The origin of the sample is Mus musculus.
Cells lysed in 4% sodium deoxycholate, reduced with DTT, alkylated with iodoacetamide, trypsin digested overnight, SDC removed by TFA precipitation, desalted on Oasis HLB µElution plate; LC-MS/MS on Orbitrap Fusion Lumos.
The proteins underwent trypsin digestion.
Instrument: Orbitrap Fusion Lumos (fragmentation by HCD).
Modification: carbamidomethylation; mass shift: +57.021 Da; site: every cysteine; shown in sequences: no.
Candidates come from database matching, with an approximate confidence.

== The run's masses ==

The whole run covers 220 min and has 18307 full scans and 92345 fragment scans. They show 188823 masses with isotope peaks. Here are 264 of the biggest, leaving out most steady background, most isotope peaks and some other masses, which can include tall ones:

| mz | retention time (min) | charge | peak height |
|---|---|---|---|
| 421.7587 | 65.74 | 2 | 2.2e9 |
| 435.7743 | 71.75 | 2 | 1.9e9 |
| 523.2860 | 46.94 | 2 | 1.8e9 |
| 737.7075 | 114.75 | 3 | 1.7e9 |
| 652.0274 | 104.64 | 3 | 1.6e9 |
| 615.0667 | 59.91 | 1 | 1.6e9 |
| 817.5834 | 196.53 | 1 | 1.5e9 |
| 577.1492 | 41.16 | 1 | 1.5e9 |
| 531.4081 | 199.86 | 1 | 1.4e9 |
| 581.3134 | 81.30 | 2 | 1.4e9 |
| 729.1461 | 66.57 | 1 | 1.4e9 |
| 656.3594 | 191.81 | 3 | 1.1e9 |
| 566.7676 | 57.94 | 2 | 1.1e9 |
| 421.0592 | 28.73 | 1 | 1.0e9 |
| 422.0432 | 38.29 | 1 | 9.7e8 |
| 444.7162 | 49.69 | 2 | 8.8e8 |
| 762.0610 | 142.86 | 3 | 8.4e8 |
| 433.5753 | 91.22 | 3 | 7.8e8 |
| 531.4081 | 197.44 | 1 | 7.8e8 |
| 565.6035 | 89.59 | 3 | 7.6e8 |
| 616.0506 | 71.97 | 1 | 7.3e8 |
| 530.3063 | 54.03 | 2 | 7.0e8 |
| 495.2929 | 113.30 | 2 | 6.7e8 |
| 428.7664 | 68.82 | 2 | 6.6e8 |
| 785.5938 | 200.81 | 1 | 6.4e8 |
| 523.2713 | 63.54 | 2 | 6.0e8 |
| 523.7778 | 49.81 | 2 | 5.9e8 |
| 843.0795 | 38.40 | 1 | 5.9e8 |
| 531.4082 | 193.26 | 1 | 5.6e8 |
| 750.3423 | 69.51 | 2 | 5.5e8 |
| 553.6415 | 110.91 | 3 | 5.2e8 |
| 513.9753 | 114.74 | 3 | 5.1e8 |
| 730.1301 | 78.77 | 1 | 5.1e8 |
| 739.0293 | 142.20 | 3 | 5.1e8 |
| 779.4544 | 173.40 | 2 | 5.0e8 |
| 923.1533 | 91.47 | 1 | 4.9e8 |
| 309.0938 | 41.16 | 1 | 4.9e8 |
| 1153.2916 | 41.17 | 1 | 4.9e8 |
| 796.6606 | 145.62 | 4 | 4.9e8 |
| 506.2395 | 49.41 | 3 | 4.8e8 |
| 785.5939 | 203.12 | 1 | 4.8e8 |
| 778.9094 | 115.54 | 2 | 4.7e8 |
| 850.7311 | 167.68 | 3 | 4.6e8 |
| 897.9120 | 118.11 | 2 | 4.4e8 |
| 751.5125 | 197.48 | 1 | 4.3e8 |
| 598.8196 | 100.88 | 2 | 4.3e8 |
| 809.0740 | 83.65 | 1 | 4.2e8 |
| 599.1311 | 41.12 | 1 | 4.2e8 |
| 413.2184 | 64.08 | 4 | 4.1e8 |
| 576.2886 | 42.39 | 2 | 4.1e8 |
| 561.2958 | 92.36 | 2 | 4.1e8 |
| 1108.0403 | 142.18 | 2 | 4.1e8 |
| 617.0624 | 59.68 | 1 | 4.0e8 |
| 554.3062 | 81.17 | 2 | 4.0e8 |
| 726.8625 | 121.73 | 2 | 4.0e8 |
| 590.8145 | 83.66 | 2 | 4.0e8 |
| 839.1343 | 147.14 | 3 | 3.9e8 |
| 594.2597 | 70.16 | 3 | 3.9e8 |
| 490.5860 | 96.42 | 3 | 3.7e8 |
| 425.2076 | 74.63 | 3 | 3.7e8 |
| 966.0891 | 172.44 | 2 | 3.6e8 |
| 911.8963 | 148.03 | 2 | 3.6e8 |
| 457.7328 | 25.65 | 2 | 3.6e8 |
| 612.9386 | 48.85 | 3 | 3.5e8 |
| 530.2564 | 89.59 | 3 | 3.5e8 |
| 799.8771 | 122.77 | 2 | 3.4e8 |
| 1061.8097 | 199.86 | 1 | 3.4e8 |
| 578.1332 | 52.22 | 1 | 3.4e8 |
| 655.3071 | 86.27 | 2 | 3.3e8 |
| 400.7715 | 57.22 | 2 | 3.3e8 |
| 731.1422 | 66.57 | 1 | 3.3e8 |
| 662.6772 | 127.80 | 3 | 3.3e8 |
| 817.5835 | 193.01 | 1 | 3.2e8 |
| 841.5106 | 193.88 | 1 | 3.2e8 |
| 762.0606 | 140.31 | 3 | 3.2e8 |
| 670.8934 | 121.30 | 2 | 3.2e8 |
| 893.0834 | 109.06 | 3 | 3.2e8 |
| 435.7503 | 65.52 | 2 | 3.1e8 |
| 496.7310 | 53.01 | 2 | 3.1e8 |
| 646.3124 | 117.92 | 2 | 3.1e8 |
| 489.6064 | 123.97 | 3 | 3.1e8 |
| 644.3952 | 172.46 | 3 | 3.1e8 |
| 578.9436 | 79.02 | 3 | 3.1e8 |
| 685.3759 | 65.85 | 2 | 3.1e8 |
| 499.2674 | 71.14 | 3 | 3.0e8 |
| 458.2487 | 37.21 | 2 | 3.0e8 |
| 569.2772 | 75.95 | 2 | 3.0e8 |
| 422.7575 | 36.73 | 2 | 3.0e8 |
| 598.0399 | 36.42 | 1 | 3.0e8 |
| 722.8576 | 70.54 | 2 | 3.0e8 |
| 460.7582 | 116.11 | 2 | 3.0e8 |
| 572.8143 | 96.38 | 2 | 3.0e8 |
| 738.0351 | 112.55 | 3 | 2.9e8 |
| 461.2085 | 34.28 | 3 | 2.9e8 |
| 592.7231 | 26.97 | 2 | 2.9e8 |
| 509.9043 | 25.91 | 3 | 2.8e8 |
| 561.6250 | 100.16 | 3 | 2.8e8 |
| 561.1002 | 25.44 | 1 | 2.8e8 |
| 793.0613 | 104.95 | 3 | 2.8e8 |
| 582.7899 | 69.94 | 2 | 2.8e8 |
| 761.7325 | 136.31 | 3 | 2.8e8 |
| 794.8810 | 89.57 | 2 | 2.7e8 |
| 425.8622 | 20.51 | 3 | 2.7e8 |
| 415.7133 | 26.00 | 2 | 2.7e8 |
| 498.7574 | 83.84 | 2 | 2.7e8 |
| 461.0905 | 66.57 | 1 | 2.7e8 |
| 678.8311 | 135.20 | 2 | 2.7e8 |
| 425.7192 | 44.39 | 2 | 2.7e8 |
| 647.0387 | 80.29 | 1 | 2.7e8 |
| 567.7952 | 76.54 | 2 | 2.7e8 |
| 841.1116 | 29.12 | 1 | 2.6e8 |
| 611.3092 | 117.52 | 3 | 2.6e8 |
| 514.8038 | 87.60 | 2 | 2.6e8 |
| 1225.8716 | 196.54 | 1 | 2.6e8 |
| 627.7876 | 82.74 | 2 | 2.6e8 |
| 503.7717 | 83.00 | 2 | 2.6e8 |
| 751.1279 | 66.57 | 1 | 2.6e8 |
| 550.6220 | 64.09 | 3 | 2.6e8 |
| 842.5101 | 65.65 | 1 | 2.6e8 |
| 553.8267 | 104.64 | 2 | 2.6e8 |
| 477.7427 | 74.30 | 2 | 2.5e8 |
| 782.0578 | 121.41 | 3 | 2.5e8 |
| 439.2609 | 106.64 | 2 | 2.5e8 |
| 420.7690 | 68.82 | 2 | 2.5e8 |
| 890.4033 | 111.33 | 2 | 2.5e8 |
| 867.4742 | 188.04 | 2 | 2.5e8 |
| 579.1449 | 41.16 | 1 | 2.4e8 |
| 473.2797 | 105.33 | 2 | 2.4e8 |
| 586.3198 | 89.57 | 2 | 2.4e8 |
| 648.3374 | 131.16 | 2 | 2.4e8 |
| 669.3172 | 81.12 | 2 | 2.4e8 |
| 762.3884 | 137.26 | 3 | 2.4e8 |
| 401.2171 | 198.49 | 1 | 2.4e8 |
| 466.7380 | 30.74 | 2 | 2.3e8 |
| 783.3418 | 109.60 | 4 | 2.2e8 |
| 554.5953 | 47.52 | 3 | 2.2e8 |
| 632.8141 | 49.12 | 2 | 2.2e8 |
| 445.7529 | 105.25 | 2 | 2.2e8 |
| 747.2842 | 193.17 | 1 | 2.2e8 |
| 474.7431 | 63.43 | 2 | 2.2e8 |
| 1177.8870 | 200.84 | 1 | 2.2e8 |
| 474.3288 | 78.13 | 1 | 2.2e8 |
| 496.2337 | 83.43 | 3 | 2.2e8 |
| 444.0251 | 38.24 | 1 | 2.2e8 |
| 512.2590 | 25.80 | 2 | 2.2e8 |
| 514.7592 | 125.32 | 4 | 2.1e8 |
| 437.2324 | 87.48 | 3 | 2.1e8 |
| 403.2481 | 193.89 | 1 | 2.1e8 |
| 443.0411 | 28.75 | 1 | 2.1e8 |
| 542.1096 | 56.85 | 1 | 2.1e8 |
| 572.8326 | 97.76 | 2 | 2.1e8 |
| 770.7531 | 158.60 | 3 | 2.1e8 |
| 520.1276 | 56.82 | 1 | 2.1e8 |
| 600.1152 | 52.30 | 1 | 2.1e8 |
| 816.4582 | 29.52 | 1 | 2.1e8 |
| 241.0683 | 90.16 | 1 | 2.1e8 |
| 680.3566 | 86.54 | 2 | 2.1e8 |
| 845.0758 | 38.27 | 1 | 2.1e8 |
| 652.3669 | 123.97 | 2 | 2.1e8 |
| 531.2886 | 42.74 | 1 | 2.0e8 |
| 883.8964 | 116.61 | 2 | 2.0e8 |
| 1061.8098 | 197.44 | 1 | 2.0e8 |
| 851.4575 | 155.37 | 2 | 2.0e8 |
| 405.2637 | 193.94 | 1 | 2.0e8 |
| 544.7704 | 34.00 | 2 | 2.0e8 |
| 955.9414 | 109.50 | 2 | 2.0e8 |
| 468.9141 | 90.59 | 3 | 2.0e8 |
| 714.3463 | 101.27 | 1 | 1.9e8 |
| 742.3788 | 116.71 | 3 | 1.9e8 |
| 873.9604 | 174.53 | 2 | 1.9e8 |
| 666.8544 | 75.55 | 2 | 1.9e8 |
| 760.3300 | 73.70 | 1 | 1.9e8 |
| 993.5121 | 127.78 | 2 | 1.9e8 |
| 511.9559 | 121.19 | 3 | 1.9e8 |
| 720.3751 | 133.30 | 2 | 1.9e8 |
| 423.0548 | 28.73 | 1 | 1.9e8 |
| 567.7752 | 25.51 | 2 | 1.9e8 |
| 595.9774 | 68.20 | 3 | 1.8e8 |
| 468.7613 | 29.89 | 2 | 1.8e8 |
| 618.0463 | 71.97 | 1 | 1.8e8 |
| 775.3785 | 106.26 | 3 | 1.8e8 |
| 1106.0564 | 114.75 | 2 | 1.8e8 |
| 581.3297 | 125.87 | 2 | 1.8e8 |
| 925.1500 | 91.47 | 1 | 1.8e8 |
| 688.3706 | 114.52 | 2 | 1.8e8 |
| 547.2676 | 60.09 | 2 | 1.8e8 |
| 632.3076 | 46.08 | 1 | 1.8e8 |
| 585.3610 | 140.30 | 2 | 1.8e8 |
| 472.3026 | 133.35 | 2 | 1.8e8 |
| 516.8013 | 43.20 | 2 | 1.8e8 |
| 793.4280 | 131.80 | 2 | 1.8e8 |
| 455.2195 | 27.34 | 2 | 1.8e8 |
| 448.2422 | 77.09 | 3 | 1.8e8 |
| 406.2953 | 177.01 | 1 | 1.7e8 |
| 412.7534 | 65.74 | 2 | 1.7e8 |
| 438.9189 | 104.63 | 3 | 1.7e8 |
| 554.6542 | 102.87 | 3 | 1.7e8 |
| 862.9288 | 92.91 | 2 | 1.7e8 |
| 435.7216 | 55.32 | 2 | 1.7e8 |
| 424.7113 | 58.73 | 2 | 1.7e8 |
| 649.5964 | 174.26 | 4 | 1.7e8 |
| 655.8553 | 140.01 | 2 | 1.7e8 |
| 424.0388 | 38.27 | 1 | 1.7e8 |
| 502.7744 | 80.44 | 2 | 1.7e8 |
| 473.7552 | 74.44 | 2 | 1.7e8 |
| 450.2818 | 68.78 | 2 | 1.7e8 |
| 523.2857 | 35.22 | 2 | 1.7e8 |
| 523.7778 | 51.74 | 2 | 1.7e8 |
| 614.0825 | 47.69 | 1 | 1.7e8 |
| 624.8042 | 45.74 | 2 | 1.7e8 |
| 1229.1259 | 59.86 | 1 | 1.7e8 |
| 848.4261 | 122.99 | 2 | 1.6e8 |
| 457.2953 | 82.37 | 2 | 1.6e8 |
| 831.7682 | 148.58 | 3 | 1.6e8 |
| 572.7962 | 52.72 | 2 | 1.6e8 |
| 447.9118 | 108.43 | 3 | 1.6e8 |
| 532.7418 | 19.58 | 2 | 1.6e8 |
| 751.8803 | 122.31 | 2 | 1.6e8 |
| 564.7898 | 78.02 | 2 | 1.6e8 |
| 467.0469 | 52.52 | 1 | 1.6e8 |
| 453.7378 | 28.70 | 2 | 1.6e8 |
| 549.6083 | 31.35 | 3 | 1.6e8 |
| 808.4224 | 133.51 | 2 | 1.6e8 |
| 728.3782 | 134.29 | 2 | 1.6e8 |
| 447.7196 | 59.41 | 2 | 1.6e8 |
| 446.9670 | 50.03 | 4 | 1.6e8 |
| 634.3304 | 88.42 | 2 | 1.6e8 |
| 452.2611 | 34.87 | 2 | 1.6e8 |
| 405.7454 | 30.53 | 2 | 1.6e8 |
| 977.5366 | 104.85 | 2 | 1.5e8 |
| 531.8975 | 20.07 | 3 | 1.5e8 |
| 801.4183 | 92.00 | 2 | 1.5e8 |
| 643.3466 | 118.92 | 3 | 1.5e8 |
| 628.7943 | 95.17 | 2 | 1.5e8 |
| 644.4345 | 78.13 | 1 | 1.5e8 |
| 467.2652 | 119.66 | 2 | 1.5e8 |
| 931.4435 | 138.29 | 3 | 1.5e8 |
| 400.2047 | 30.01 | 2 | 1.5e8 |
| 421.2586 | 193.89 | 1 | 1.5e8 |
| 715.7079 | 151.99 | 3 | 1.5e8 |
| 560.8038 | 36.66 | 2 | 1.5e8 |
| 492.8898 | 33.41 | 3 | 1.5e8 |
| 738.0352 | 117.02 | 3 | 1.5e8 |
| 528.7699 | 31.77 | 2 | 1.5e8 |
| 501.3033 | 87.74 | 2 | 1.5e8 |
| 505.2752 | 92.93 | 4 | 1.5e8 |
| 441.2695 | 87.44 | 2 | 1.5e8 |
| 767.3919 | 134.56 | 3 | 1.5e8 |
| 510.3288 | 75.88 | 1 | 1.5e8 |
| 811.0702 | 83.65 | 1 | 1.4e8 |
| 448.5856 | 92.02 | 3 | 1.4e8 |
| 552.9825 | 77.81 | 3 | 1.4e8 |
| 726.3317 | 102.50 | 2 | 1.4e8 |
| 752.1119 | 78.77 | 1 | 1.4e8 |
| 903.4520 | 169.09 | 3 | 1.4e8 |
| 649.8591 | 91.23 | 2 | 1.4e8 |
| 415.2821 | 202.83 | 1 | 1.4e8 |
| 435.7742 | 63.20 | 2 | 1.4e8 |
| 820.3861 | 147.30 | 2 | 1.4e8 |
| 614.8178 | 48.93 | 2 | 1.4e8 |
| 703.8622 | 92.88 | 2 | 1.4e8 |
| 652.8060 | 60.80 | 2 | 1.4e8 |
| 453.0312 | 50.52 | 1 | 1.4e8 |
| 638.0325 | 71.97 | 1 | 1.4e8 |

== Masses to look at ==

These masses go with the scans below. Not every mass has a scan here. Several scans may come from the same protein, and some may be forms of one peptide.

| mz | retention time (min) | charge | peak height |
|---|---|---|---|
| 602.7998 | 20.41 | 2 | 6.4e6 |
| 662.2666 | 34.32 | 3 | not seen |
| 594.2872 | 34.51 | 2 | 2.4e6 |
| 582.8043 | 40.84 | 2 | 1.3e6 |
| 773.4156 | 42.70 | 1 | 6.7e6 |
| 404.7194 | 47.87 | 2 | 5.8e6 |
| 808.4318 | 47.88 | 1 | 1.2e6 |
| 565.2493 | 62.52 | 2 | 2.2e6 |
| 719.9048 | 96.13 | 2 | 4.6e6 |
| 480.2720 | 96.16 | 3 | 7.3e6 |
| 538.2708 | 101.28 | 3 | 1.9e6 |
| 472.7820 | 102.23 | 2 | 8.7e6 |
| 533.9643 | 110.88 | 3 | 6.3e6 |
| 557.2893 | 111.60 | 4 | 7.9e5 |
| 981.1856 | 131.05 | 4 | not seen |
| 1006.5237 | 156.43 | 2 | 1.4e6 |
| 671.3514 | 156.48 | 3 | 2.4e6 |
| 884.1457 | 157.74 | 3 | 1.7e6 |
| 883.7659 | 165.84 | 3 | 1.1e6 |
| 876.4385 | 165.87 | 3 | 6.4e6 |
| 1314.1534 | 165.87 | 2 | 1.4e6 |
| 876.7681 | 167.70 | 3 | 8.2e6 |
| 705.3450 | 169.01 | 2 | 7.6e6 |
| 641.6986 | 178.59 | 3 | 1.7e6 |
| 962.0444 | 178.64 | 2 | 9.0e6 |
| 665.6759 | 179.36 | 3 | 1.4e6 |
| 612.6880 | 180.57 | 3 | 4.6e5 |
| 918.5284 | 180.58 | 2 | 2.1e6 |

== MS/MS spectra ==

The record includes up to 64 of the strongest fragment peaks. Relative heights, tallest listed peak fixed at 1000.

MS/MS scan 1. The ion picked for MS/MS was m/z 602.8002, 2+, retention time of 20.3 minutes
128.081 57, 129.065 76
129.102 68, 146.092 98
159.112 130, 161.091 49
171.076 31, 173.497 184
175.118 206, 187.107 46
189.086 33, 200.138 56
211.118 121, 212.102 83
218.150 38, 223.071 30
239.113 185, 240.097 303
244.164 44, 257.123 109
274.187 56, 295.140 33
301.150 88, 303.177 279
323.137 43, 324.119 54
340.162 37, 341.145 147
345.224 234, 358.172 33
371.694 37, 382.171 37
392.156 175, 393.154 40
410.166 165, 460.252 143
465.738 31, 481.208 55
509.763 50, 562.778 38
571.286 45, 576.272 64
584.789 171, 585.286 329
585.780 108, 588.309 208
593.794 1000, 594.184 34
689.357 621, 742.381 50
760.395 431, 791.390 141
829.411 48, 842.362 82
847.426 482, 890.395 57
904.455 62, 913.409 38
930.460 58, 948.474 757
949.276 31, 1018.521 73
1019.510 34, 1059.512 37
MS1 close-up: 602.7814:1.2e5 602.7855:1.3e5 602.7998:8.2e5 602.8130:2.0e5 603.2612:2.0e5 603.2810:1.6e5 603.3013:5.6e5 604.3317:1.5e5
Assigned peaks:
* 161.091 = int TS-28
* 171.076 = int TS-18
* 175.118 = y1
* 189.086 = int TS
* 239.113 = b2-18
* 240.097 = b2-17
* 257.123 = b2
* 274.187 = y2
* 301.150 = int ATQ
* 340.162 = b3-18
* 341.145 = b3-17
* 345.224 = y3
* 358.172 = b3
* 371.694 = y7-18(2+)
* 460.252 = y4
* 465.738 = y9-18(2+)
* 571.286 = y5-17
* 588.309 = y5
* 593.794 = precursor-18(2+)
* 689.357 = y6
* 742.381 = y7-18
* 760.395 = y7
* 829.411 = y8-18
* 842.362 = b8-18
* 847.426 = y8
* 913.409 = b9-18
* 930.460 = y9-18
* 948.474 = y9
* 1059.512 = y10-17
Interpretation: QQTSATQDAVR
P(correct): 99%

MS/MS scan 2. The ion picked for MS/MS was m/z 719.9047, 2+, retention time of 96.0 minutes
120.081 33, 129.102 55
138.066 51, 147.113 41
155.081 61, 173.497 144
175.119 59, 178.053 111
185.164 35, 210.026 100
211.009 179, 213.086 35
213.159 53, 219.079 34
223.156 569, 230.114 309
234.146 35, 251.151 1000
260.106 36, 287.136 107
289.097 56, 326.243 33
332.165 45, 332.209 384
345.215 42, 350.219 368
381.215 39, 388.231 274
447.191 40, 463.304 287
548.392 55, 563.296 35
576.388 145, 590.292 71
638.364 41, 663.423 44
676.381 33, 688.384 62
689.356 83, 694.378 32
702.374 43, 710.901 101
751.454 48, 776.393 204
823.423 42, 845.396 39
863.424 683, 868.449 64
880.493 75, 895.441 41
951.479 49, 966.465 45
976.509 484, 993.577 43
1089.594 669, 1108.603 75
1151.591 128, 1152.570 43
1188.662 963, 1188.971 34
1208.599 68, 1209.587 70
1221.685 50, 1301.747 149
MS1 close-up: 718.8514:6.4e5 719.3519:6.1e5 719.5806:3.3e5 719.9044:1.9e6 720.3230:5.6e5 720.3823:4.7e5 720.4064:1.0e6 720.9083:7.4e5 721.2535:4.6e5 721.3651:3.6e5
Assigned peaks:
* 175.119 = y1
* 185.164 = int LV-28
* 213.159 = int LV
* 223.156 = a2
* 251.151 = b2
* 326.243 = int LVL
* 332.209 = b3-18
* 350.219 = b3
* 388.231 = y4
* 463.304 = b4
* 548.392 = a5
* 576.388 = b5
* 590.292 = y6
* 663.423 = b6
* 689.356 = y7
* 710.901 = precursor-18(2+)
* 776.393 = y8
* 863.424 = y9
* 976.509 = y10
* 1089.594 = y11
* 1188.662 = y12
* 1301.747 = y13
Interpretation: HLVLLSSVSDAAAR
P(correct): 99%

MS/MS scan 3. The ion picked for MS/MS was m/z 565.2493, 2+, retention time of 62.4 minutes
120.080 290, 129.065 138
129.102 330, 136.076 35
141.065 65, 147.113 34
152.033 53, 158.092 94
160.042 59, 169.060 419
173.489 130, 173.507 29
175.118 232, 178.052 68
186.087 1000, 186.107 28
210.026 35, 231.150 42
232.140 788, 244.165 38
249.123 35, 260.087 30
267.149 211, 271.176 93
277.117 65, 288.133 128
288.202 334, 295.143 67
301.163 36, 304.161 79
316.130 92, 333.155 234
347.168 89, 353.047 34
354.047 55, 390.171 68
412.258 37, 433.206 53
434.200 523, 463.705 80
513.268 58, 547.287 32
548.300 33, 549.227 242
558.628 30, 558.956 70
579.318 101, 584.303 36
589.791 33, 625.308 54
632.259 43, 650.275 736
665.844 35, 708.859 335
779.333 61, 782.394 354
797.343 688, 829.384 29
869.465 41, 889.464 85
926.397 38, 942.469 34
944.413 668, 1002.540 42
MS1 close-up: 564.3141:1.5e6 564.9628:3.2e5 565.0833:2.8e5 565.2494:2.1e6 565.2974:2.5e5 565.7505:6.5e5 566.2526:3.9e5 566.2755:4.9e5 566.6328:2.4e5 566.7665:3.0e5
Assigned peaks:
* 120.080 = Imm-F
* 158.092 = a2
* 169.060 = b2-17
* 175.118 = y1
* 186.087 = b2
* 232.140 = y2
* 249.123 = int FT
* 260.087 = int SN(+0.98)G
* 267.149 = int FF-28
* 295.143 = int FF
* 316.130 = b3-17
* 333.155 = b3
* 347.168 = y3
* 390.171 = y7-18(2+)
* 434.200 = y4
* 463.705 = y8-18(2+)
* 549.227 = y5
* 632.259 = y6-18
* 650.275 = y6
* 779.333 = y7-18
* 797.343 = y7
* 926.397 = y8-18
* 944.413 = y8
Interpretation: GQFFTDSN(+0.98)GR
P(correct): 99%

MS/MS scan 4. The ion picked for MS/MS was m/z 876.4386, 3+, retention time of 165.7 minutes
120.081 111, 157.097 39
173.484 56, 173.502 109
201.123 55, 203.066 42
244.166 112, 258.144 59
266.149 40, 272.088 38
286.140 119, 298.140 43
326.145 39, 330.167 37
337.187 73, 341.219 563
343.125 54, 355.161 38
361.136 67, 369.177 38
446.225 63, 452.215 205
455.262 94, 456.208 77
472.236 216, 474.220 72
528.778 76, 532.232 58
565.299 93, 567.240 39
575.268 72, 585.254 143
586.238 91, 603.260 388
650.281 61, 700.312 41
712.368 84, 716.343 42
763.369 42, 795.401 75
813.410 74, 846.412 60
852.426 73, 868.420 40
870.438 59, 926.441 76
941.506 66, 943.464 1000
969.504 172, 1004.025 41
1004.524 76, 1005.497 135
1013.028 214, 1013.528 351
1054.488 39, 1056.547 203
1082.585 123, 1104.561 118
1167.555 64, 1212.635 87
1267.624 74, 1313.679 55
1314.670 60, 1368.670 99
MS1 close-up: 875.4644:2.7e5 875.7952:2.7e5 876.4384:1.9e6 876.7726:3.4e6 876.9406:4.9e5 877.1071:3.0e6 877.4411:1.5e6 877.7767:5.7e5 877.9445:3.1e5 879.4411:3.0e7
Assigned peaks:
* 120.081 = Imm-F
* 201.123 = int SL
* 203.066 = int SD
* 244.166 = y2
* 258.144 = int TGV
* 266.149 = int PPA
* 326.145 = int PNN
* 330.167 = int SLE
* 337.187 = int PPAA
* 341.219 = y3
* 343.125 = b4-18
* 355.161 = int PAAD
* 361.136 = b4
* 446.225 = a5
* 452.215 = int PPAAD
* 455.262 = y4
* 456.208 = b5-18
* 472.236 = y8(2+)
* 474.220 = b5
* 528.778 = y9(2+)
* 565.299 = int PPAADL
* 575.268 = a6
* 585.254 = b6-18
* 603.260 = b6
* 700.312 = b7
* 846.412 = y7
* 870.438 = precursor-18(3+)
* 926.441 = y8-17
* 943.464 = y8
* 1004.025 = y19-18(2+)
* 1004.524 = y19-18(2+)+i
* 1013.028 = y19(2+)
* 1013.528 = y19(2+)+i
* 1056.547 = y9
* 1167.555 = b12
* 1212.635 = y11
* 1313.679 = y12
Interpretation: ASDSLEPPAADLFTGVLPNNYNPPK
P(correct): 99%
Probably co-isolated: VGEVTYVELLMDAEGK, charge 2, m/z 876.94; its peaks: b2 157.097, b3 286.140, y6 650.281, y7 763.369, y9 1005.497, y10 1104.561, y11 1267.624, y12 1368.670

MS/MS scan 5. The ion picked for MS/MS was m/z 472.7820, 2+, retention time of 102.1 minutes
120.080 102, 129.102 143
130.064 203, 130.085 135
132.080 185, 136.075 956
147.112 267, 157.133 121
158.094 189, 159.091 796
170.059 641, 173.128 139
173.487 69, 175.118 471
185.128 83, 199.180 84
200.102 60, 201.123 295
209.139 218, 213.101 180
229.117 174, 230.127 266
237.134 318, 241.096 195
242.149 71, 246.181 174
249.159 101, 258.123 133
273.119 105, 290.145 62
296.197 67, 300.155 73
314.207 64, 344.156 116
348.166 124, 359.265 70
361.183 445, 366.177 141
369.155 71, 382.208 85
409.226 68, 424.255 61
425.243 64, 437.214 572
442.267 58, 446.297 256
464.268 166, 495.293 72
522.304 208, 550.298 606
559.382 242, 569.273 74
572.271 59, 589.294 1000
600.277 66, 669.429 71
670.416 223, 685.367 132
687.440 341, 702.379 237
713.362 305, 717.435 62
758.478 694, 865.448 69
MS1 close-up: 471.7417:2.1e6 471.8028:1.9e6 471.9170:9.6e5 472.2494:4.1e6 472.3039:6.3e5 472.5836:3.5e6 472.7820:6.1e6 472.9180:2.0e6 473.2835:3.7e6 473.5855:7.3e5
Assigned peaks:
* 129.102 = y1-18
* 130.085 = y1-17
* 147.112 = y1
* 159.091 = Imm-W
* 230.127 = a2
* 246.181 = y2
* 258.123 = b2
* 296.197 = int ISL-18
* 314.207 = int ISL
* 359.265 = y3
* 369.155 = b3-17
* 442.267 = int QISL
* 446.297 = y4
* 464.268 = precursor-17(2+)
* 559.382 = y5
* 569.273 = b5-17
* 669.429 = y6-18
* 670.416 = y6-17
* 687.440 = y6
* 758.478 = y7
Interpretation: WAQISLVK
P(correct): 99%
Probably co-isolated: HVEAIYIDIADR, charge 3, m/z 472.25; its peaks: y1 175.118, b2 237.134, y2 290.145, y3 361.183, b3 366.177, b4 437.214, b5 550.298, y5 589.294, y6 702.379, b6 713.362

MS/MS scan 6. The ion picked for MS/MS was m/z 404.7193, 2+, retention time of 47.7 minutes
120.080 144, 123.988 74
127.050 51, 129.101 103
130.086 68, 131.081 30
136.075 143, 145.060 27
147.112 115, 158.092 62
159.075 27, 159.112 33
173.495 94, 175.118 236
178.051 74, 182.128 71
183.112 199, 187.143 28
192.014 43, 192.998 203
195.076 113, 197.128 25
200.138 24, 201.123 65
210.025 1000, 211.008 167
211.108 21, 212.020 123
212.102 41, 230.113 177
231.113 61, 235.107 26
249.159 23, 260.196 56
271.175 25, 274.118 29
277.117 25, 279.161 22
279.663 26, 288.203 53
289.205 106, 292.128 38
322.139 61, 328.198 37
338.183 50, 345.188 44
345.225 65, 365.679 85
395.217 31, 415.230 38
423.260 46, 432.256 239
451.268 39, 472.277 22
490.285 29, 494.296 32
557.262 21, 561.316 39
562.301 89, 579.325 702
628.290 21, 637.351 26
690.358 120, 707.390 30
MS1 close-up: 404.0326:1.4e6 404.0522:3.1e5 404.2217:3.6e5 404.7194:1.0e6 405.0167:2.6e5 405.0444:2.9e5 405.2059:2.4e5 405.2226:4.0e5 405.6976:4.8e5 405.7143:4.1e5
Assigned peaks:
* 120.080 = Imm-F
* 158.092 = y1-17
* 175.118 = y1
* 212.102 = b2-18
* 230.113 = b2
* 271.175 = y2-17
* 274.118 = int FSG-18
* 288.203 = y2
* 292.128 = int FSG
* 328.198 = y3-17
* 345.188 = y6-18(2+)
* 345.225 = y3
* 415.230 = y4-17
* 432.256 = y4
* 561.316 = y5-18
* 562.301 = y5-17
* 579.325 = y5
* 690.358 = y6-17
* 707.390 = y6
Interpretation: TQFSGLR
P(correct): 99%

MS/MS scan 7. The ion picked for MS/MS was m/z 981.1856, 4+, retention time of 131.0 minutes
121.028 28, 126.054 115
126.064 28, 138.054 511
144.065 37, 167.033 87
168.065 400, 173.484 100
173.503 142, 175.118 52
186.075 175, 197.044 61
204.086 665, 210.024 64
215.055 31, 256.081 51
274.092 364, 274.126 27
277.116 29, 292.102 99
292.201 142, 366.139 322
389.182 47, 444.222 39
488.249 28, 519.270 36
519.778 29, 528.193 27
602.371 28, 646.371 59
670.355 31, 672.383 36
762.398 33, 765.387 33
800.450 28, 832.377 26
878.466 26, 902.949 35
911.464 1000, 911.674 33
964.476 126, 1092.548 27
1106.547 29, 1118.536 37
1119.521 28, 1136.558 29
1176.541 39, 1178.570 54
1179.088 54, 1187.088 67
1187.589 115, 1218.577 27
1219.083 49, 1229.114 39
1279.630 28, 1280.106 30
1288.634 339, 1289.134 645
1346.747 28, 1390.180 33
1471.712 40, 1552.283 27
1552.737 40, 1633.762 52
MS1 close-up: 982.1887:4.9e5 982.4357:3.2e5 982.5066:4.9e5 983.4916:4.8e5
Assigned peaks:
* 138.054 = oxonium HexNAc fragment
* 144.065 = oxonium HexNAc fragment
* 168.065 = oxonium HexNAc-2H2O
* 175.118 = y1
* 186.075 = oxonium HexNAc-H2O
* 204.086 = oxonium HexNAc
* 274.092 = oxonium NeuAc-H2O
* 292.102 = oxonium NeuAc
* 366.139 = oxonium HexHexNAc
* 528.193 = oxonium Hex2HexNAc
* 602.371 = y5
* 762.398 = y6
* 878.466 = b8
* 1092.548 = y18-17(2+)
* 1106.547 = y9
* 1136.558 = y19(2+)
* 1187.088 = Y0(2+)
* 1187.589 = Y0(2+)+i
* 1288.634 = Y1(2+)
* 1289.134 = Y1(2+)+i
* 1390.180 = Y2(2+)
Interpretation: TALVQEVHQN(+1548.54)FSAWCSQVIR
P(correct): 90%

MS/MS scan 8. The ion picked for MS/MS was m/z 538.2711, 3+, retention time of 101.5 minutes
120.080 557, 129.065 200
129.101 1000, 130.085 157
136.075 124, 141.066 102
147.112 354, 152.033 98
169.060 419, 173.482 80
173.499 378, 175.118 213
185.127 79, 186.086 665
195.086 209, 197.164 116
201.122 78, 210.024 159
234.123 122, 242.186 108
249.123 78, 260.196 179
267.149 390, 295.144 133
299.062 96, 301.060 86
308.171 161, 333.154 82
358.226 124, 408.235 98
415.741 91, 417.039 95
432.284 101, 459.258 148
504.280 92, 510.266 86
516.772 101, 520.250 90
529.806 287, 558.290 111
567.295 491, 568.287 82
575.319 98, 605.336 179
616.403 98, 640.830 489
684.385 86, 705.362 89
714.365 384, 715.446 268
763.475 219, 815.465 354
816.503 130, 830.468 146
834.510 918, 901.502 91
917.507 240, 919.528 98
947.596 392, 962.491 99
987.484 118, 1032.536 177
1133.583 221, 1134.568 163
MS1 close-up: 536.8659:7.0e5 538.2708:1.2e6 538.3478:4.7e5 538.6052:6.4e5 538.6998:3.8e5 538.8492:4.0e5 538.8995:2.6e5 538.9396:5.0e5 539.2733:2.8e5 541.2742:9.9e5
Against scan 3, the neutral mass is about 483.31 Da heavier. Recurring here: that scan's b2 and b3. Moved by the same mass: that scan's y2 to 715.446 (y6 here), y3 to 830.468 (y7 here), y4 to 917.507 (y8 here), y5 to 1032.536 (y9 here), y6 to 1133.583 (y10 here).
Assigned peaks:
* 120.080 = Imm-F
* 129.101 = y1-18
* 130.085 = y1-17
* 147.112 = y1
* 169.060 = b2-17
* 186.086 = b2
* 242.186 = y2-18
* 249.123 = int FT
* 260.196 = y2
* 267.149 = int FF-28
* 295.144 = int FF
* 333.154 = b3
* 358.226 = y6(2+)
* 415.741 = y7(2+)
* 459.258 = y8(2+)
* 516.772 = y9(2+)
* 558.290 = y10-18(2+)
* 567.295 = y10(2+)
* 640.830 = y11(2+)
* 705.362 = y12-18(2+)
* 714.365 = y12(2+)
* 715.446 = y6
* 830.468 = y7
* 917.507 = y8
* 1032.536 = y9
* 1133.583 = y10
Interpretation: GQFFTDSN(+0.98)GREILK
P(correct): 99%

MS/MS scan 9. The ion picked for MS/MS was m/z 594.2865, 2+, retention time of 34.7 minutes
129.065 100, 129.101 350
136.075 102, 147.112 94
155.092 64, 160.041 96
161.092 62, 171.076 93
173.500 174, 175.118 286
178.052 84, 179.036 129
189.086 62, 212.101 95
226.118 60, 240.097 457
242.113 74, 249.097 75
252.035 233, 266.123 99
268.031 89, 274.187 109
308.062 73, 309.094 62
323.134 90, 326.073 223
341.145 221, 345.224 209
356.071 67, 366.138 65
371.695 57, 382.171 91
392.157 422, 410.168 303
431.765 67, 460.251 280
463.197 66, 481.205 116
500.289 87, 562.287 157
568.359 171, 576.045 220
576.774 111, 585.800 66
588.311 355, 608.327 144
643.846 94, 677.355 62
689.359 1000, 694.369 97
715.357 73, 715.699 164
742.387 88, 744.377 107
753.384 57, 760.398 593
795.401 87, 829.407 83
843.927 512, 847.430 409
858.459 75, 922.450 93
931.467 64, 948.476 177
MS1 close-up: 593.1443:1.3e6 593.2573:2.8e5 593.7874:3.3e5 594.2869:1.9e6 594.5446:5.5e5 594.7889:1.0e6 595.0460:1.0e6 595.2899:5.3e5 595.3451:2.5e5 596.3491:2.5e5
Against scan 1, this peptide measures about 17.03 Da lighter. Recurring here: scan 1's y2, y3, y4, y5, y6, y7, y8 and y9. Shifted by that mass: that scan's b2 to 240.097, b3 to 341.145.
Assigned peaks:
* 161.092 = int TS-28
* 171.076 = int TS-18
* 175.118 = y1
* 189.086 = int TS
* 212.101 = a2
* 240.097 = b2
* 274.187 = y2
* 323.134 = b3-18
* 341.145 = b3
* 345.224 = y3
* 371.695 = y7-18(2+)
* 410.168 = b4-18
* 460.251 = y4
* 481.205 = b5-18
* 588.311 = y5
* 689.359 = y6
* 742.387 = y7-18
* 760.398 = y7
* 829.407 = y8-18
* 847.430 = y8
* 948.476 = y9
Interpretation: (-17.03)-QQTSATQDAVR
P(correct): 99%

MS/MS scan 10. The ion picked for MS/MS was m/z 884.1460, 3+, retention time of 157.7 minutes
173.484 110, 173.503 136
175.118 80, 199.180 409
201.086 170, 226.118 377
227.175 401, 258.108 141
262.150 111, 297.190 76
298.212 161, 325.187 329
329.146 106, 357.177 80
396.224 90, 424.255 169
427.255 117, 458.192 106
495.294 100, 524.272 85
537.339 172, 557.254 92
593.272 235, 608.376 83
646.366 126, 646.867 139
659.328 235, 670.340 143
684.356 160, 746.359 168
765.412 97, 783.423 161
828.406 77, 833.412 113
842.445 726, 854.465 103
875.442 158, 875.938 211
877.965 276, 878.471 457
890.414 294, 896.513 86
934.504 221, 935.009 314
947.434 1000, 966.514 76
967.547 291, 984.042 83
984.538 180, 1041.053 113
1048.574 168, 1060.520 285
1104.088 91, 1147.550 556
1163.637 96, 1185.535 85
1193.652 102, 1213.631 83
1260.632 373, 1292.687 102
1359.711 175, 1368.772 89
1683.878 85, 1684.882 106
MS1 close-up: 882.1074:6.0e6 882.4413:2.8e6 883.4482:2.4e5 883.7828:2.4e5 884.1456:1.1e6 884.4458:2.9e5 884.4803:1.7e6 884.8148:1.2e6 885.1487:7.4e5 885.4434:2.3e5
Assigned peaks:
* 175.118 = y1
* 199.180 = a2
* 201.086 = int AE
* 226.118 = int PQ
* 227.175 = b2
* 258.108 = int EQ
* 262.150 = y2
* 298.212 = b3
* 325.187 = int PQV
* 329.146 = int AEQ
* 357.177 = int QEV
* 396.224 = int APQV
* 424.255 = int PQVV
* 427.255 = b4
* 537.339 = int PQVVL
* 659.328 = y5
* 684.356 = b6
* 746.359 = y6
* 765.412 = b7-18
* 783.423 = b7
* 842.445 = y16(2+)
* 877.965 = y17(2+)
* 878.471 = precursor-17(3+)
* 890.414 = y8
* 896.513 = b8
* 934.504 = y18(2+)
* 935.009 = y18(2+)+i
* 947.434 = y9
* 967.547 = b9
* 984.042 = y19(2+)
* 984.538 = y19(2+)+i
* 1048.574 = y20(2+)
* 1060.520 = y10
* 1104.088 = y21-17(2+)
* 1147.550 = y11
* 1260.632 = y12
* 1359.711 = y13
* 1683.878 = y16
* 1684.882 = y16+i
Interpretation: LLAEQEVLAPQVVLSLGGSSPYHSR
P(correct): 99%

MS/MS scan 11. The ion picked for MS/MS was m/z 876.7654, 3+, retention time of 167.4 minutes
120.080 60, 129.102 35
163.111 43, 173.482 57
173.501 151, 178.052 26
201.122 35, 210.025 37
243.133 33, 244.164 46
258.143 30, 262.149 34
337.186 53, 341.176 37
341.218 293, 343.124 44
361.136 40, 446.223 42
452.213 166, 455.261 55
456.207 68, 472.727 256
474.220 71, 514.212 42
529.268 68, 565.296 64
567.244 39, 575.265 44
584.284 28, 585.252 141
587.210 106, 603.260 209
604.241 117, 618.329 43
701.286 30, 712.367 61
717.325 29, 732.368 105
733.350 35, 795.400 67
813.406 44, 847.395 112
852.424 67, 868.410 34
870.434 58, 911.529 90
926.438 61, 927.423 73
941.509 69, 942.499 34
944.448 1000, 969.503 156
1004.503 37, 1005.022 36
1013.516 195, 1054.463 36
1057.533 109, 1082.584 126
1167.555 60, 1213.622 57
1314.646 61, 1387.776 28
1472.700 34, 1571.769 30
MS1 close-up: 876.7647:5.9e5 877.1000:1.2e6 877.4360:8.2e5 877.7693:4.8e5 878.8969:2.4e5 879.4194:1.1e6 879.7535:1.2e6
Against scan 4, this peptide measures about 0.98 Da heavier. Shared peaks include scan 4's b4, b5, b6, b12, y2, y3 and y4. Shifted by that mass, divided by the ion's charge: that scan's y7 to 847.395, y8 to 944.448, y8(2+) to 472.727, y9 to 1057.533, y9(2+) to 529.268.
Assigned peaks:
* 120.080 = Imm-F
* 129.102 = y1-18
* 201.122 = int SL
* 243.133 = int LE
* 244.164 = y2
* 258.143 = int TGV
* 337.186 = int PPAA
* 341.218 = y3
* 343.124 = b4-18
* 361.136 = b4
* 446.223 = a5
* 452.213 = int PPAAD
* 455.261 = y4
* 456.207 = b5-18
* 472.727 = y8(2+)
* 474.220 = b5
* 529.268 = y9(2+)
* 565.296 = int PPAADL
* 575.265 = a6
* 585.252 = b6-18
* 603.260 = b6
* 604.241 = int PN(+0.98)NYN
* 618.329 = y5
* 701.286 = int PN(+0.98)NYNP
* 732.368 = y6
* 847.395 = y7
* 868.410 = b9
* 927.423 = y8-17
* 944.448 = y8
* 1004.503 = y19-18(2+)
* 1013.516 = y19(2+)
* 1054.463 = b11
* 1057.533 = y9
* 1167.555 = b12
* 1213.622 = y11
* 1314.646 = precursor(2+)
* 1472.700 = b15
* 1571.769 = b16
Interpretation: ASDSLEPPAADLFTGVLPN(+0.98)NYNPPK
P(correct): 55%
Other candidates: ASDSLEPPAADLFTGVLPNN(+0.98)YNPPK (40%)

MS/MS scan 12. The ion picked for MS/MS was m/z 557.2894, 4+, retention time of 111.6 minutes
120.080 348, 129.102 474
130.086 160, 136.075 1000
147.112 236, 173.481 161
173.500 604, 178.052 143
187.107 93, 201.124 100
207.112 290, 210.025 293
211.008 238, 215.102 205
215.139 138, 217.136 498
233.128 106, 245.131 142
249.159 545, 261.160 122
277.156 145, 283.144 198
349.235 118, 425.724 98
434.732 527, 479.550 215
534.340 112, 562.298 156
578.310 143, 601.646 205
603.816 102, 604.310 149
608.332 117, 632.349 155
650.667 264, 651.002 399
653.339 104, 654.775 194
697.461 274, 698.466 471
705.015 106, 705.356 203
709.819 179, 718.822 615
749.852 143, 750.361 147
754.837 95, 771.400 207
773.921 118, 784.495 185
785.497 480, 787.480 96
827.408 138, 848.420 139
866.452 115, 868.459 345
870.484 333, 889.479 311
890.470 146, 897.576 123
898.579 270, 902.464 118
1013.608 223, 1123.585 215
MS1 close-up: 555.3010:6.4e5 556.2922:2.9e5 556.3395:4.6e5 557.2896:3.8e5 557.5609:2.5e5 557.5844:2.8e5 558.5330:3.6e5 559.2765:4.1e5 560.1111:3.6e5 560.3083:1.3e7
Assigned peaks:
* 120.080 = Imm-F
* 129.102 = y1-18
* 130.086 = y1-17
* 136.075 = Imm-Y
* 147.112 = y1
* 201.124 = y4-17(2+)
* 249.159 = a2
* 277.156 = b2
* 562.298 = y10(2+)
* 601.646 = y17(3+)
* 650.667 = y18(3+)
* 651.002 = y18(3+)+i
* 705.015 = y19(3+)
* 866.452 = y16(2+)
* 889.479 = y8
* 1123.585 = y10
Interpretation: IYFAGEHTALPHGWVETAVK
P(correct): 90%

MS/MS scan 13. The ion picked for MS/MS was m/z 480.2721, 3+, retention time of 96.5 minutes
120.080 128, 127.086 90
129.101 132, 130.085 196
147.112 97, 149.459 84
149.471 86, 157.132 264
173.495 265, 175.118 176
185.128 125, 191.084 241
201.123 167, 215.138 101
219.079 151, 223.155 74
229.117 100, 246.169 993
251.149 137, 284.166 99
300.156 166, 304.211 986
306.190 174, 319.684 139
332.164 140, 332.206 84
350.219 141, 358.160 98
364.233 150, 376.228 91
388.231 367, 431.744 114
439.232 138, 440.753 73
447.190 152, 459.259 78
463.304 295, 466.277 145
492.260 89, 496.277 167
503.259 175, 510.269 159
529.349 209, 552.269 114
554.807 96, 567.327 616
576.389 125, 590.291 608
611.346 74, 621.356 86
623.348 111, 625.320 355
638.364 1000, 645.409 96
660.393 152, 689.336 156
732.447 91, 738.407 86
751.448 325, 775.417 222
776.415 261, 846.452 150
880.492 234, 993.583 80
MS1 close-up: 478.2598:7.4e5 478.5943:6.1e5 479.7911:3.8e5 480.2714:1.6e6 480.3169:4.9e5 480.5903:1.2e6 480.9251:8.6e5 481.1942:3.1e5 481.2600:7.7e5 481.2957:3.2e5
The same neutral mass as scan 2, in a different charge state and at about the same time. Recurring here: scan 2's b2, b3, b4, b5, y1, y4 and y6.
Assigned peaks:
* 175.118 = y1
* 223.155 = a2
* 251.149 = b2
* 332.206 = b3-18
* 350.219 = b3
* 388.231 = y4
* 463.304 = b4
* 503.259 = y5
* 576.389 = b5
* 590.291 = y6
* 645.409 = b6-18
* 732.447 = b7-18
Interpretation: HLVLLSSVSDAAAR
P(correct): 99%
Probably co-isolated: M(+15.99)ALDIEIATYRK, charge 3, m/z 480.59; its peaks: y1 147.112, b2 219.079, b3 332.164, b4 447.190, y3 466.277, y4 567.327, y5 638.364, y6 751.448, y7 880.492

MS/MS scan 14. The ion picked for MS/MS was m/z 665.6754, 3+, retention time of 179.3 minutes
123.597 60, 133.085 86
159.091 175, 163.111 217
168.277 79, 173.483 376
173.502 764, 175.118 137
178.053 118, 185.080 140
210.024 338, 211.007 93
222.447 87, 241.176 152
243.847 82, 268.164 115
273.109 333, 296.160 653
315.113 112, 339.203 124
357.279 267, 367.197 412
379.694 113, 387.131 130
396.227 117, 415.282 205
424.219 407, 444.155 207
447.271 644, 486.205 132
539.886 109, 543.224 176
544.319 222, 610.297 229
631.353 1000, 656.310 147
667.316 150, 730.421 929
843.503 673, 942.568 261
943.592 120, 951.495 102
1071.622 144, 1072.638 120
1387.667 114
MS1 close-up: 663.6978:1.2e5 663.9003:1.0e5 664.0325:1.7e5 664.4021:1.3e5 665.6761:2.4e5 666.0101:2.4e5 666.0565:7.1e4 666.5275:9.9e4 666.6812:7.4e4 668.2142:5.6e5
Assigned peaks:
* 159.091 = Imm-W
* 175.118 = y1
* 268.164 = a3
* 296.160 = b3
* 315.113 = int GPC
* 339.203 = a4
* 367.197 = b4
* 387.131 = int PCE
* 424.219 = b5
* 444.155 = int GPCE
* 544.319 = y5
* 610.297 = b6
* 631.353 = y6
* 667.316 = b7
* 730.421 = y7
* 843.503 = y8
* 942.568 = y9
* 1071.622 = y10
Interpretation: (-17.03)-QLAAGWGPCEVLVSNALAR
P(correct): 99%

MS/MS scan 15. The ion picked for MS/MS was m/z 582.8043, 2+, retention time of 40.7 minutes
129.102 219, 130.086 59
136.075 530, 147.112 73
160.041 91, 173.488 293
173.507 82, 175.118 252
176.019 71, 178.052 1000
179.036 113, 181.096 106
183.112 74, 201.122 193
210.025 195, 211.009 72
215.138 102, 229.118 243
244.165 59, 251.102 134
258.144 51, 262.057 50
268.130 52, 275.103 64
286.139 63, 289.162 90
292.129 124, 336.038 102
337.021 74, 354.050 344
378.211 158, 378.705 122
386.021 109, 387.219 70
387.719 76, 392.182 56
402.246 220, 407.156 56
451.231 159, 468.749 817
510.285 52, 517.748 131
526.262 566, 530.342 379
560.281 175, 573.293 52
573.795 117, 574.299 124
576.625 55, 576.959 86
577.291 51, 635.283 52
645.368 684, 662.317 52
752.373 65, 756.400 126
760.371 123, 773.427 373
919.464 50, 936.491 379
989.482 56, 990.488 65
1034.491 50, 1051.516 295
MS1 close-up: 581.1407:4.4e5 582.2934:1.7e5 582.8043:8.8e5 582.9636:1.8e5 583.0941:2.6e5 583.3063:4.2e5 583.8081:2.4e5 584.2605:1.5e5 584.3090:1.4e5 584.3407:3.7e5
Assigned peaks:
* 136.075 = Imm-Y
* 175.118 = y1
* 201.122 = a2
* 229.118 = b2
* 289.162 = y2
* 292.129 = int YQ
* 378.211 = y6-18(2+)
* 378.705 = y6-17(2+)
* 387.219 = y6(2+)
* 392.182 = b3
* 402.246 = y3
* 407.156 = int DYQ
* 468.749 = y7(2+)
* 517.748 = y8-17(2+)
* 526.262 = y8(2+)
* 530.342 = y4
* 573.795 = precursor-18(2+)
* 574.299 = precursor-18(2+)+i
* 645.368 = y5
* 756.400 = y6-17
* 773.427 = y6
* 919.464 = y7-17
* 936.491 = y7
* 990.488 = b8
* 1034.491 = y8-17
* 1051.516 = y8
Interpretation: IDYQDKLNR
P(correct): 99%

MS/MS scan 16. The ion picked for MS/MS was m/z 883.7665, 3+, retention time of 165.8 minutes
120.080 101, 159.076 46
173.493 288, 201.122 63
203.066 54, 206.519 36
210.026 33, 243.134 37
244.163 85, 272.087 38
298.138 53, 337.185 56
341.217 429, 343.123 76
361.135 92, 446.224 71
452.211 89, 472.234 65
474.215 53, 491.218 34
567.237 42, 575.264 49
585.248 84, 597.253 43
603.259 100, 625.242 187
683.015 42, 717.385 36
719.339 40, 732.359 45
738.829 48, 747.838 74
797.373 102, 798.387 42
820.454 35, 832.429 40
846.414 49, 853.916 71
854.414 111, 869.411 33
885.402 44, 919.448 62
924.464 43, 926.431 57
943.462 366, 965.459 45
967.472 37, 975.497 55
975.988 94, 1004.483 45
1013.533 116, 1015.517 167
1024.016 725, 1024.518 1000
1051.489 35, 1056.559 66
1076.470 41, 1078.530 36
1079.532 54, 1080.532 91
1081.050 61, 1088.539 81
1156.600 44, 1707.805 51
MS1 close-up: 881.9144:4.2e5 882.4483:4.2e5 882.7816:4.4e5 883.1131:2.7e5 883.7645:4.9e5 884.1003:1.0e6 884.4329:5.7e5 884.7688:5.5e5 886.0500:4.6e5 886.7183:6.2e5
Relative to scan 4, the neutral mass is about 21.98 Da heavier. The peaks in common include that scan's b5, b6, y2, y3, y7, y8, y8(2+) and y9. Shifted by that mass, divided by the ion's charge: scan 4's y19(2+) to 1024.016.
Assigned peaks:
* 120.080 = Imm-F
* 159.076 = b2
* 201.122 = int SL
* 203.066 = int SD
* 243.134 = int LE
* 244.163 = y2
* 337.185 = int PPAA
* 341.217 = y3
* 343.123 = b4-18
* 361.135 = b4
* 446.224 = a5
* 472.234 = y8(2+)
* 474.215 = b5
* 575.264 = a6
* 585.248 = b6-18
* 603.259 = b6
* 732.359 = y6
* 797.373 = b8
* 846.414 = y7
* 926.431 = y8-17
* 943.462 = y8
* 975.497 = y18(2+)
* 1015.517 = y19-17(2+)
* 1024.016 = y19(2+)
* 1024.518 = y19(2+)+i
* 1056.559 = y9
* 1076.470 = b11
* 1079.532 = y20-18(2+)
* 1088.539 = y20(2+)
Interpretation: ASDSLEPPAADLFTGVLPNNYNPPK, carrying a sodium ion in place of a proton (+21.982 Da) at an undetermined site
P(correct): 90%

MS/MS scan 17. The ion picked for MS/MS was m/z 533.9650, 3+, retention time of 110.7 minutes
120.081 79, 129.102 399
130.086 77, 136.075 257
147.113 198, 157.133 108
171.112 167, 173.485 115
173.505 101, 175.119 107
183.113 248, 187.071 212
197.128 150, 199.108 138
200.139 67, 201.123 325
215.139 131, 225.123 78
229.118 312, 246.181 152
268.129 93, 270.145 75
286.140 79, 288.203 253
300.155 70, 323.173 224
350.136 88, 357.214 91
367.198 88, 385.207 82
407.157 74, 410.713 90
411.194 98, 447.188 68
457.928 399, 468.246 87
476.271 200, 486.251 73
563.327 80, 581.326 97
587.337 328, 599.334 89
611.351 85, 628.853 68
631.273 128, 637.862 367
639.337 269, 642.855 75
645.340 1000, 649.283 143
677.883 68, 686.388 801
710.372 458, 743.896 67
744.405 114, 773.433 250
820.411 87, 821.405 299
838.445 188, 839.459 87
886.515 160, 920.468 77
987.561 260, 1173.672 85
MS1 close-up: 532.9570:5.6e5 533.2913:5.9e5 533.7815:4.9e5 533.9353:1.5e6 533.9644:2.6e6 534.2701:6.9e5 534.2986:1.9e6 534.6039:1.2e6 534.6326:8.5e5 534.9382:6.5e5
Assigned peaks:
* 171.112 = int PT-28
* 175.119 = y1
* 197.128 = int TL-18
* 199.108 = int PT
* 201.123 = a2
* 215.139 = int TL
* 229.118 = b2
* 268.129 = int PTS-18
* 286.140 = int PTS
* 288.203 = y2
* 323.173 = y5(2+)
* 385.207 = int PTSV
* 457.928 = y12(3+)
* 587.337 = y10(2+)
* 628.853 = y11-18(2+)
* 637.862 = y11(2+)
* 645.340 = y5
* 686.388 = y12(2+)
* 743.896 = y13(2+)
* 773.433 = y6
* 886.515 = y7
* 987.561 = y8
* 1173.672 = y10
Interpretation: LDPTSVTLKPMEIR
P(correct): 99%
Probably co-isolated: ELGEYGLQAYTEVK, charge 3, m/z 533.94; its peaks: y1 147.113, y2 246.181, b3 300.155, y4 476.271, y5 639.337, b6 649.283, y6 710.372

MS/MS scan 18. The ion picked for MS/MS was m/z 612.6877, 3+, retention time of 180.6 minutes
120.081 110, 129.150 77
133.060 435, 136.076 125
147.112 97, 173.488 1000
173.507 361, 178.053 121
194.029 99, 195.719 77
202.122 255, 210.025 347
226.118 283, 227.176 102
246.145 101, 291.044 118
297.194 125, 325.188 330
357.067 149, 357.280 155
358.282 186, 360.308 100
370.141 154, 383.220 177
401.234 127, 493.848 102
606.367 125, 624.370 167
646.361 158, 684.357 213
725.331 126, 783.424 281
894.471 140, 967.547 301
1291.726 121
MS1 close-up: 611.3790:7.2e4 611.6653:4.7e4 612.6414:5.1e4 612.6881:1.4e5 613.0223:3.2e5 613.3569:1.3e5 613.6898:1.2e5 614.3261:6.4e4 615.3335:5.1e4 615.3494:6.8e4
Compared with scan 10, this peptide measures about 814.37 Da lighter. Recurring here: that scan's b2, b6, b7 and b9. Moved by the same mass: that scan's y9 to 133.060 (y2 here), y10 to 246.145 (y3 here).
Assigned peaks:
* 133.060 = y2
* 227.176 = b2
* 246.145 = y3
* 325.188 = int PQV
* 624.370 = int PQVVLS
* 684.357 = b6
* 783.424 = b7
* 967.547 = b9
* 1291.726 = b12
Interpretation: LLAEQEVLAPQVVLSLGG
P(correct): 90%

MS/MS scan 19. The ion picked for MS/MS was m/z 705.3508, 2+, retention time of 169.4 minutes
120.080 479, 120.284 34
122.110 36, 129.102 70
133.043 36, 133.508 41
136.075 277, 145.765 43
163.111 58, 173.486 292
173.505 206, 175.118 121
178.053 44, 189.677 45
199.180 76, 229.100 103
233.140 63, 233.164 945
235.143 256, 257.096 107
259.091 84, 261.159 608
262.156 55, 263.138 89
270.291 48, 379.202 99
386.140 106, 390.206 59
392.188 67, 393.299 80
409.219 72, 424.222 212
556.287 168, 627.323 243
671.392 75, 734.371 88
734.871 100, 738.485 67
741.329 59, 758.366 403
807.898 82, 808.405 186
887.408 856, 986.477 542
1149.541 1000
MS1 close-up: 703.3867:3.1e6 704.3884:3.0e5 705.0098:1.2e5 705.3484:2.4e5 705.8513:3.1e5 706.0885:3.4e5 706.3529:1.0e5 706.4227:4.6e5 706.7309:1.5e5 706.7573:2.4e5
Assigned peaks:
* 120.080 = Imm-F
* 136.075 = Imm-Y
* 175.118 = y1
* 233.164 = a2
* 235.143 = int YV-28
* 261.159 = b2
* 263.138 = int YV
* 392.188 = y3-17
* 409.219 = y3
* 424.222 = b3
* 556.287 = y4
* 627.323 = y5
* 758.366 = y6
* 887.408 = y7
* 986.477 = y8
* 1149.541 = y9
Interpretation: FIYVEMAFFSR
P(correct): 99%

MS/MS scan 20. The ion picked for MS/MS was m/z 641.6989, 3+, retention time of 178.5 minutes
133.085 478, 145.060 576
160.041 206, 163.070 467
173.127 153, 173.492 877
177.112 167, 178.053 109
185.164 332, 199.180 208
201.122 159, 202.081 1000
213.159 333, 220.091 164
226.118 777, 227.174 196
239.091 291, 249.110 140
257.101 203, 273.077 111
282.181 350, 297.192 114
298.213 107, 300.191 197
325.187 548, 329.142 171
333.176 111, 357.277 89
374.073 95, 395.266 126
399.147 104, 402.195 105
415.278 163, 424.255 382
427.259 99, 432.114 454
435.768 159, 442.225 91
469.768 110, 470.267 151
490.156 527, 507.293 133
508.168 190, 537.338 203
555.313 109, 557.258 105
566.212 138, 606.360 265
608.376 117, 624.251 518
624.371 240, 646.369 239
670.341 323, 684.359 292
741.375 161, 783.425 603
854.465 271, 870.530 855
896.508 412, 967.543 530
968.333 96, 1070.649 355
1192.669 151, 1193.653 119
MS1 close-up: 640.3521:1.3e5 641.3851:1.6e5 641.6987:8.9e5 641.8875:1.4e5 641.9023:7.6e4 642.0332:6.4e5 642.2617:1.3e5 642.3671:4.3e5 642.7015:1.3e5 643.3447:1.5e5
Compared with scan 18, the neutral mass is about 87.03 Da heavier. Shared peaks include scan 18's b2, b6, b7 and b9. Moved by the same mass: that scan's y2 to 220.091 (y3 here), y3 to 333.176 (y4 here).
Assigned peaks:
* 145.060 = y2-18
* 163.070 = y2
* 199.180 = a2
* 202.081 = y3-18
* 220.091 = y3
* 227.174 = b2
* 282.181 = int LAP
* 298.213 = b3
* 300.191 = int VLS
* 325.187 = int PQV
* 333.176 = y4
* 402.195 = y5-18
* 424.255 = int PQVV
* 427.259 = b4
* 537.338 = int PQVVL
* 555.313 = b5
* 624.371 = int PQVVLS
* 684.359 = b6
* 783.425 = b7
* 896.508 = b8
* 967.543 = b9
* 1192.669 = b11
Interpretation: LLAEQEVLAPQVVLSLGGS
P(correct): 99%

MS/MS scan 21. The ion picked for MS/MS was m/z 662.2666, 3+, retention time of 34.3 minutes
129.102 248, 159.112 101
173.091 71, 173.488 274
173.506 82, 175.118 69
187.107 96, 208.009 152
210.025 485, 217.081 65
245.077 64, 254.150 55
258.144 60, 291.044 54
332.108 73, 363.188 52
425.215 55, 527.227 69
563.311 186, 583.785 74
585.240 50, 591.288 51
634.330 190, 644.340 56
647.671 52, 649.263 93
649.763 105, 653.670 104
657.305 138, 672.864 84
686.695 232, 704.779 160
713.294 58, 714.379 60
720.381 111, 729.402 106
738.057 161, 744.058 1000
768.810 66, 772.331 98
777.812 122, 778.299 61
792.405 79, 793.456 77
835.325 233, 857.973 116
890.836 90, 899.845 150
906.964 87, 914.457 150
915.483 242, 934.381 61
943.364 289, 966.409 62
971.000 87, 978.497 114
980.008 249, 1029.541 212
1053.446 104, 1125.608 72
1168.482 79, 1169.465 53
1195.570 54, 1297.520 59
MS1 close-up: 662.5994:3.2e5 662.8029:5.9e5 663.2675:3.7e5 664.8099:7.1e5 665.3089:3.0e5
Assigned peaks:
* 159.112 = a2
* 175.118 = y1
* 187.107 = b2
* 332.108 = int SED
* 425.215 = y3
* 527.227 = y9(2+)
* 649.263 = y11(2+)
* 649.763 = y11(2+)+i
* 657.305 = y5
* 704.779 = y12-17(2+)
* 713.294 = y12(2+)
* 768.810 = y13-18(2+)
* 772.331 = y6
* 777.812 = y13(2+)
* 835.325 = y14(2+)
* 890.836 = y15-18(2+)
* 899.845 = y15(2+)
* 943.364 = y16(2+)
* 966.409 = y8
* 1053.446 = y9
* 1168.482 = y10
* 1297.520 = y11
Interpretation: VSEDEQEDSGHDTMSYR
P(correct): 99%

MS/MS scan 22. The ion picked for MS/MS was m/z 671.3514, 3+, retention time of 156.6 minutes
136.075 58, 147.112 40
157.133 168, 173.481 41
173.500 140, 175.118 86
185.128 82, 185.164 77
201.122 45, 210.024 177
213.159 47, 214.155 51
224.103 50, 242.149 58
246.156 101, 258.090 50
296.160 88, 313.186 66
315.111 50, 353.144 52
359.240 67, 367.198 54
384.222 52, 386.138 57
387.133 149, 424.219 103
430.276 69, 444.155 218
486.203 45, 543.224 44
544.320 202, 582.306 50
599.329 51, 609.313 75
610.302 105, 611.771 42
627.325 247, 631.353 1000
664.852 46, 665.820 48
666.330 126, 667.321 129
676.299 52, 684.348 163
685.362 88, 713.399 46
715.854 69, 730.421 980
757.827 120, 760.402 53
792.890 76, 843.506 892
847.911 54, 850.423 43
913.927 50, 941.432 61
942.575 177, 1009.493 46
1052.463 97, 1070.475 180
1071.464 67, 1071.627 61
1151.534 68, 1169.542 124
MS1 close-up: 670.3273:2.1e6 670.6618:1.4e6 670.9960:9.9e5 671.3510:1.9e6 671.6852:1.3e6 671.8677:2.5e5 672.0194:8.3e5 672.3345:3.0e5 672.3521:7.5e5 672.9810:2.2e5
Compared with scan 14, this peptide measures about 17.03 Da heavier. Shared peaks include scan 14's y1, y5, y6, y7, y8, y9 and y10. Moved by the same mass: scan 14's b3 to 313.186, b4 to 384.222, b6 to 627.325, b7 to 684.348.
Assigned peaks:
* 157.133 = int LA-28
* 175.118 = y1
* 185.128 = int LA
* 185.164 = int VL-28
* 213.159 = int VL
* 214.155 = a2
* 242.149 = b2
* 246.156 = y2
* 258.090 = int PC
* 296.160 = b3-17
* 313.186 = b3
* 315.111 = int GPC
* 359.240 = y3
* 367.198 = b4-17
* 384.222 = b4
* 387.133 = int PCE
* 424.219 = b5-17
* 430.276 = y4
* 444.155 = int GPCE
* 486.203 = int PCEV
* 544.320 = y5
* 599.329 = a6
* 609.313 = b6-18
* 610.302 = b6-17
* 627.325 = b6
* 631.353 = y6
* 664.852 = y12(2+)
* 666.330 = b7-18
* 667.321 = b7-17
* 684.348 = b7
* 713.399 = y7-17
* 730.421 = y7
* 843.506 = y8
* 850.423 = y16(2+)
* 941.432 = b9
* 942.575 = y9
* 1052.463 = b10-18
* 1070.475 = b10
* 1071.627 = y10
* 1151.534 = b11-18
* 1169.542 = b11
Interpretation: QLAAGWGPCEVLVSNALAR
P(correct): 99%

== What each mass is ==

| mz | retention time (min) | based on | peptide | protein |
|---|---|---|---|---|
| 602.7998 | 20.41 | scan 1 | QQTSATQDAVR | Man2b1 |
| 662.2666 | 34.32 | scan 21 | VSEDEQEDSGHDTMSYR | Prex1 |
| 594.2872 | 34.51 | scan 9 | (-17.03)-QQTSATQDAVR | Man2b1 |
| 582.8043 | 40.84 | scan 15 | IDYQDKLNR | Man2b1 |
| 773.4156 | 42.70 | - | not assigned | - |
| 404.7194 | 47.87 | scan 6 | TQFSGLR | Man2b1 |
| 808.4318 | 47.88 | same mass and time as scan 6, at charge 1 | TQFSGLR | Man2b1 |
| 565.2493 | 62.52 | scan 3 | GQFFTDSN(+0.98)GR | Man2b1 |
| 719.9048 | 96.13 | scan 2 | HLVLLSSVSDAAAR | Man2b1 |
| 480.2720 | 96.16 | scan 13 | HLVLLSSVSDAAAR | Man2b1 |
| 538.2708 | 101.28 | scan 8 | GQFFTDSN(+0.98)GREILK | Man2b1 |
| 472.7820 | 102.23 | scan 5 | WAQISLVK | Man2b1 |
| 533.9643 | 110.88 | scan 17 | LDPTSVTLKPMEIR | Man2b1 |
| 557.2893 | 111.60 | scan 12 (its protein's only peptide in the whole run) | IYFAGEHTALPHGWVETAVK | Il4i1 (rests on one peptide) |
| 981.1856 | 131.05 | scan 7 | TALVQEVHQN(+1548.54)FSAWCSQVIR | Man2b1 |
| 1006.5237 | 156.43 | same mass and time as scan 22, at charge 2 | QLAAGWGPCEVLVSNALAR | Man2b1 |
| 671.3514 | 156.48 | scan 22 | QLAAGWGPCEVLVSNALAR | Man2b1 |
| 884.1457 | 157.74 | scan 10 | LLAEQEVLAPQVVLSLGGSSPYHSR | Man2b1 |
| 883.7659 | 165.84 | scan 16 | ASDSLEPPAADLFTGVLPNNYNPPK and a sodium ion in place of a proton (+21.982 Da), position not fixed by the fragments | Man2b1 |
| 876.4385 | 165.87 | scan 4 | ASDSLEPPAADLFTGVLPNNYNPPK | Man2b1 |
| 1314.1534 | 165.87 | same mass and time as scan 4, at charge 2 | ASDSLEPPAADLFTGVLPNNYNPPK | Man2b1 |
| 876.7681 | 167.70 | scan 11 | ASDSLEPPAADLFTGVLPN(+0.98)NYNPPK (site uncertain) | Man2b1 |
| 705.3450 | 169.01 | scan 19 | FIYVEMAFFSR | Man2b1 |
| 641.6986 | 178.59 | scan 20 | LLAEQEVLAPQVVLSLGGS | Man2b1 |
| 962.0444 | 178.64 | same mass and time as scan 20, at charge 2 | LLAEQEVLAPQVVLSLGGS | Man2b1 |
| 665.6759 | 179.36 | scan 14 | (-17.03)-QLAAGWGPCEVLVSNALAR | Man2b1 |
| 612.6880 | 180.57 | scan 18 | LLAEQEVLAPQVVLSLGG | Man2b1 |
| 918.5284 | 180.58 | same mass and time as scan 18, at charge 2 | LLAEQEVLAPQVVLSLGG | Man2b1 |

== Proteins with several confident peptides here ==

- Scans 1, 2, 3, 4, 5, 6, 7, 8, 9, 10, 11, 13, 14, 15, 16, 17, 18, 19, 20 and 22: 15 peptides of Lysosomal alpha-mannosidase (Man2b1, O09159). These scans cover residues 116-126, 130-140, 221-229, 241-265, 464-482, 676-703, 742-755, 843-856, 859-883, 888-894 and 986-999 of its 1013 residues.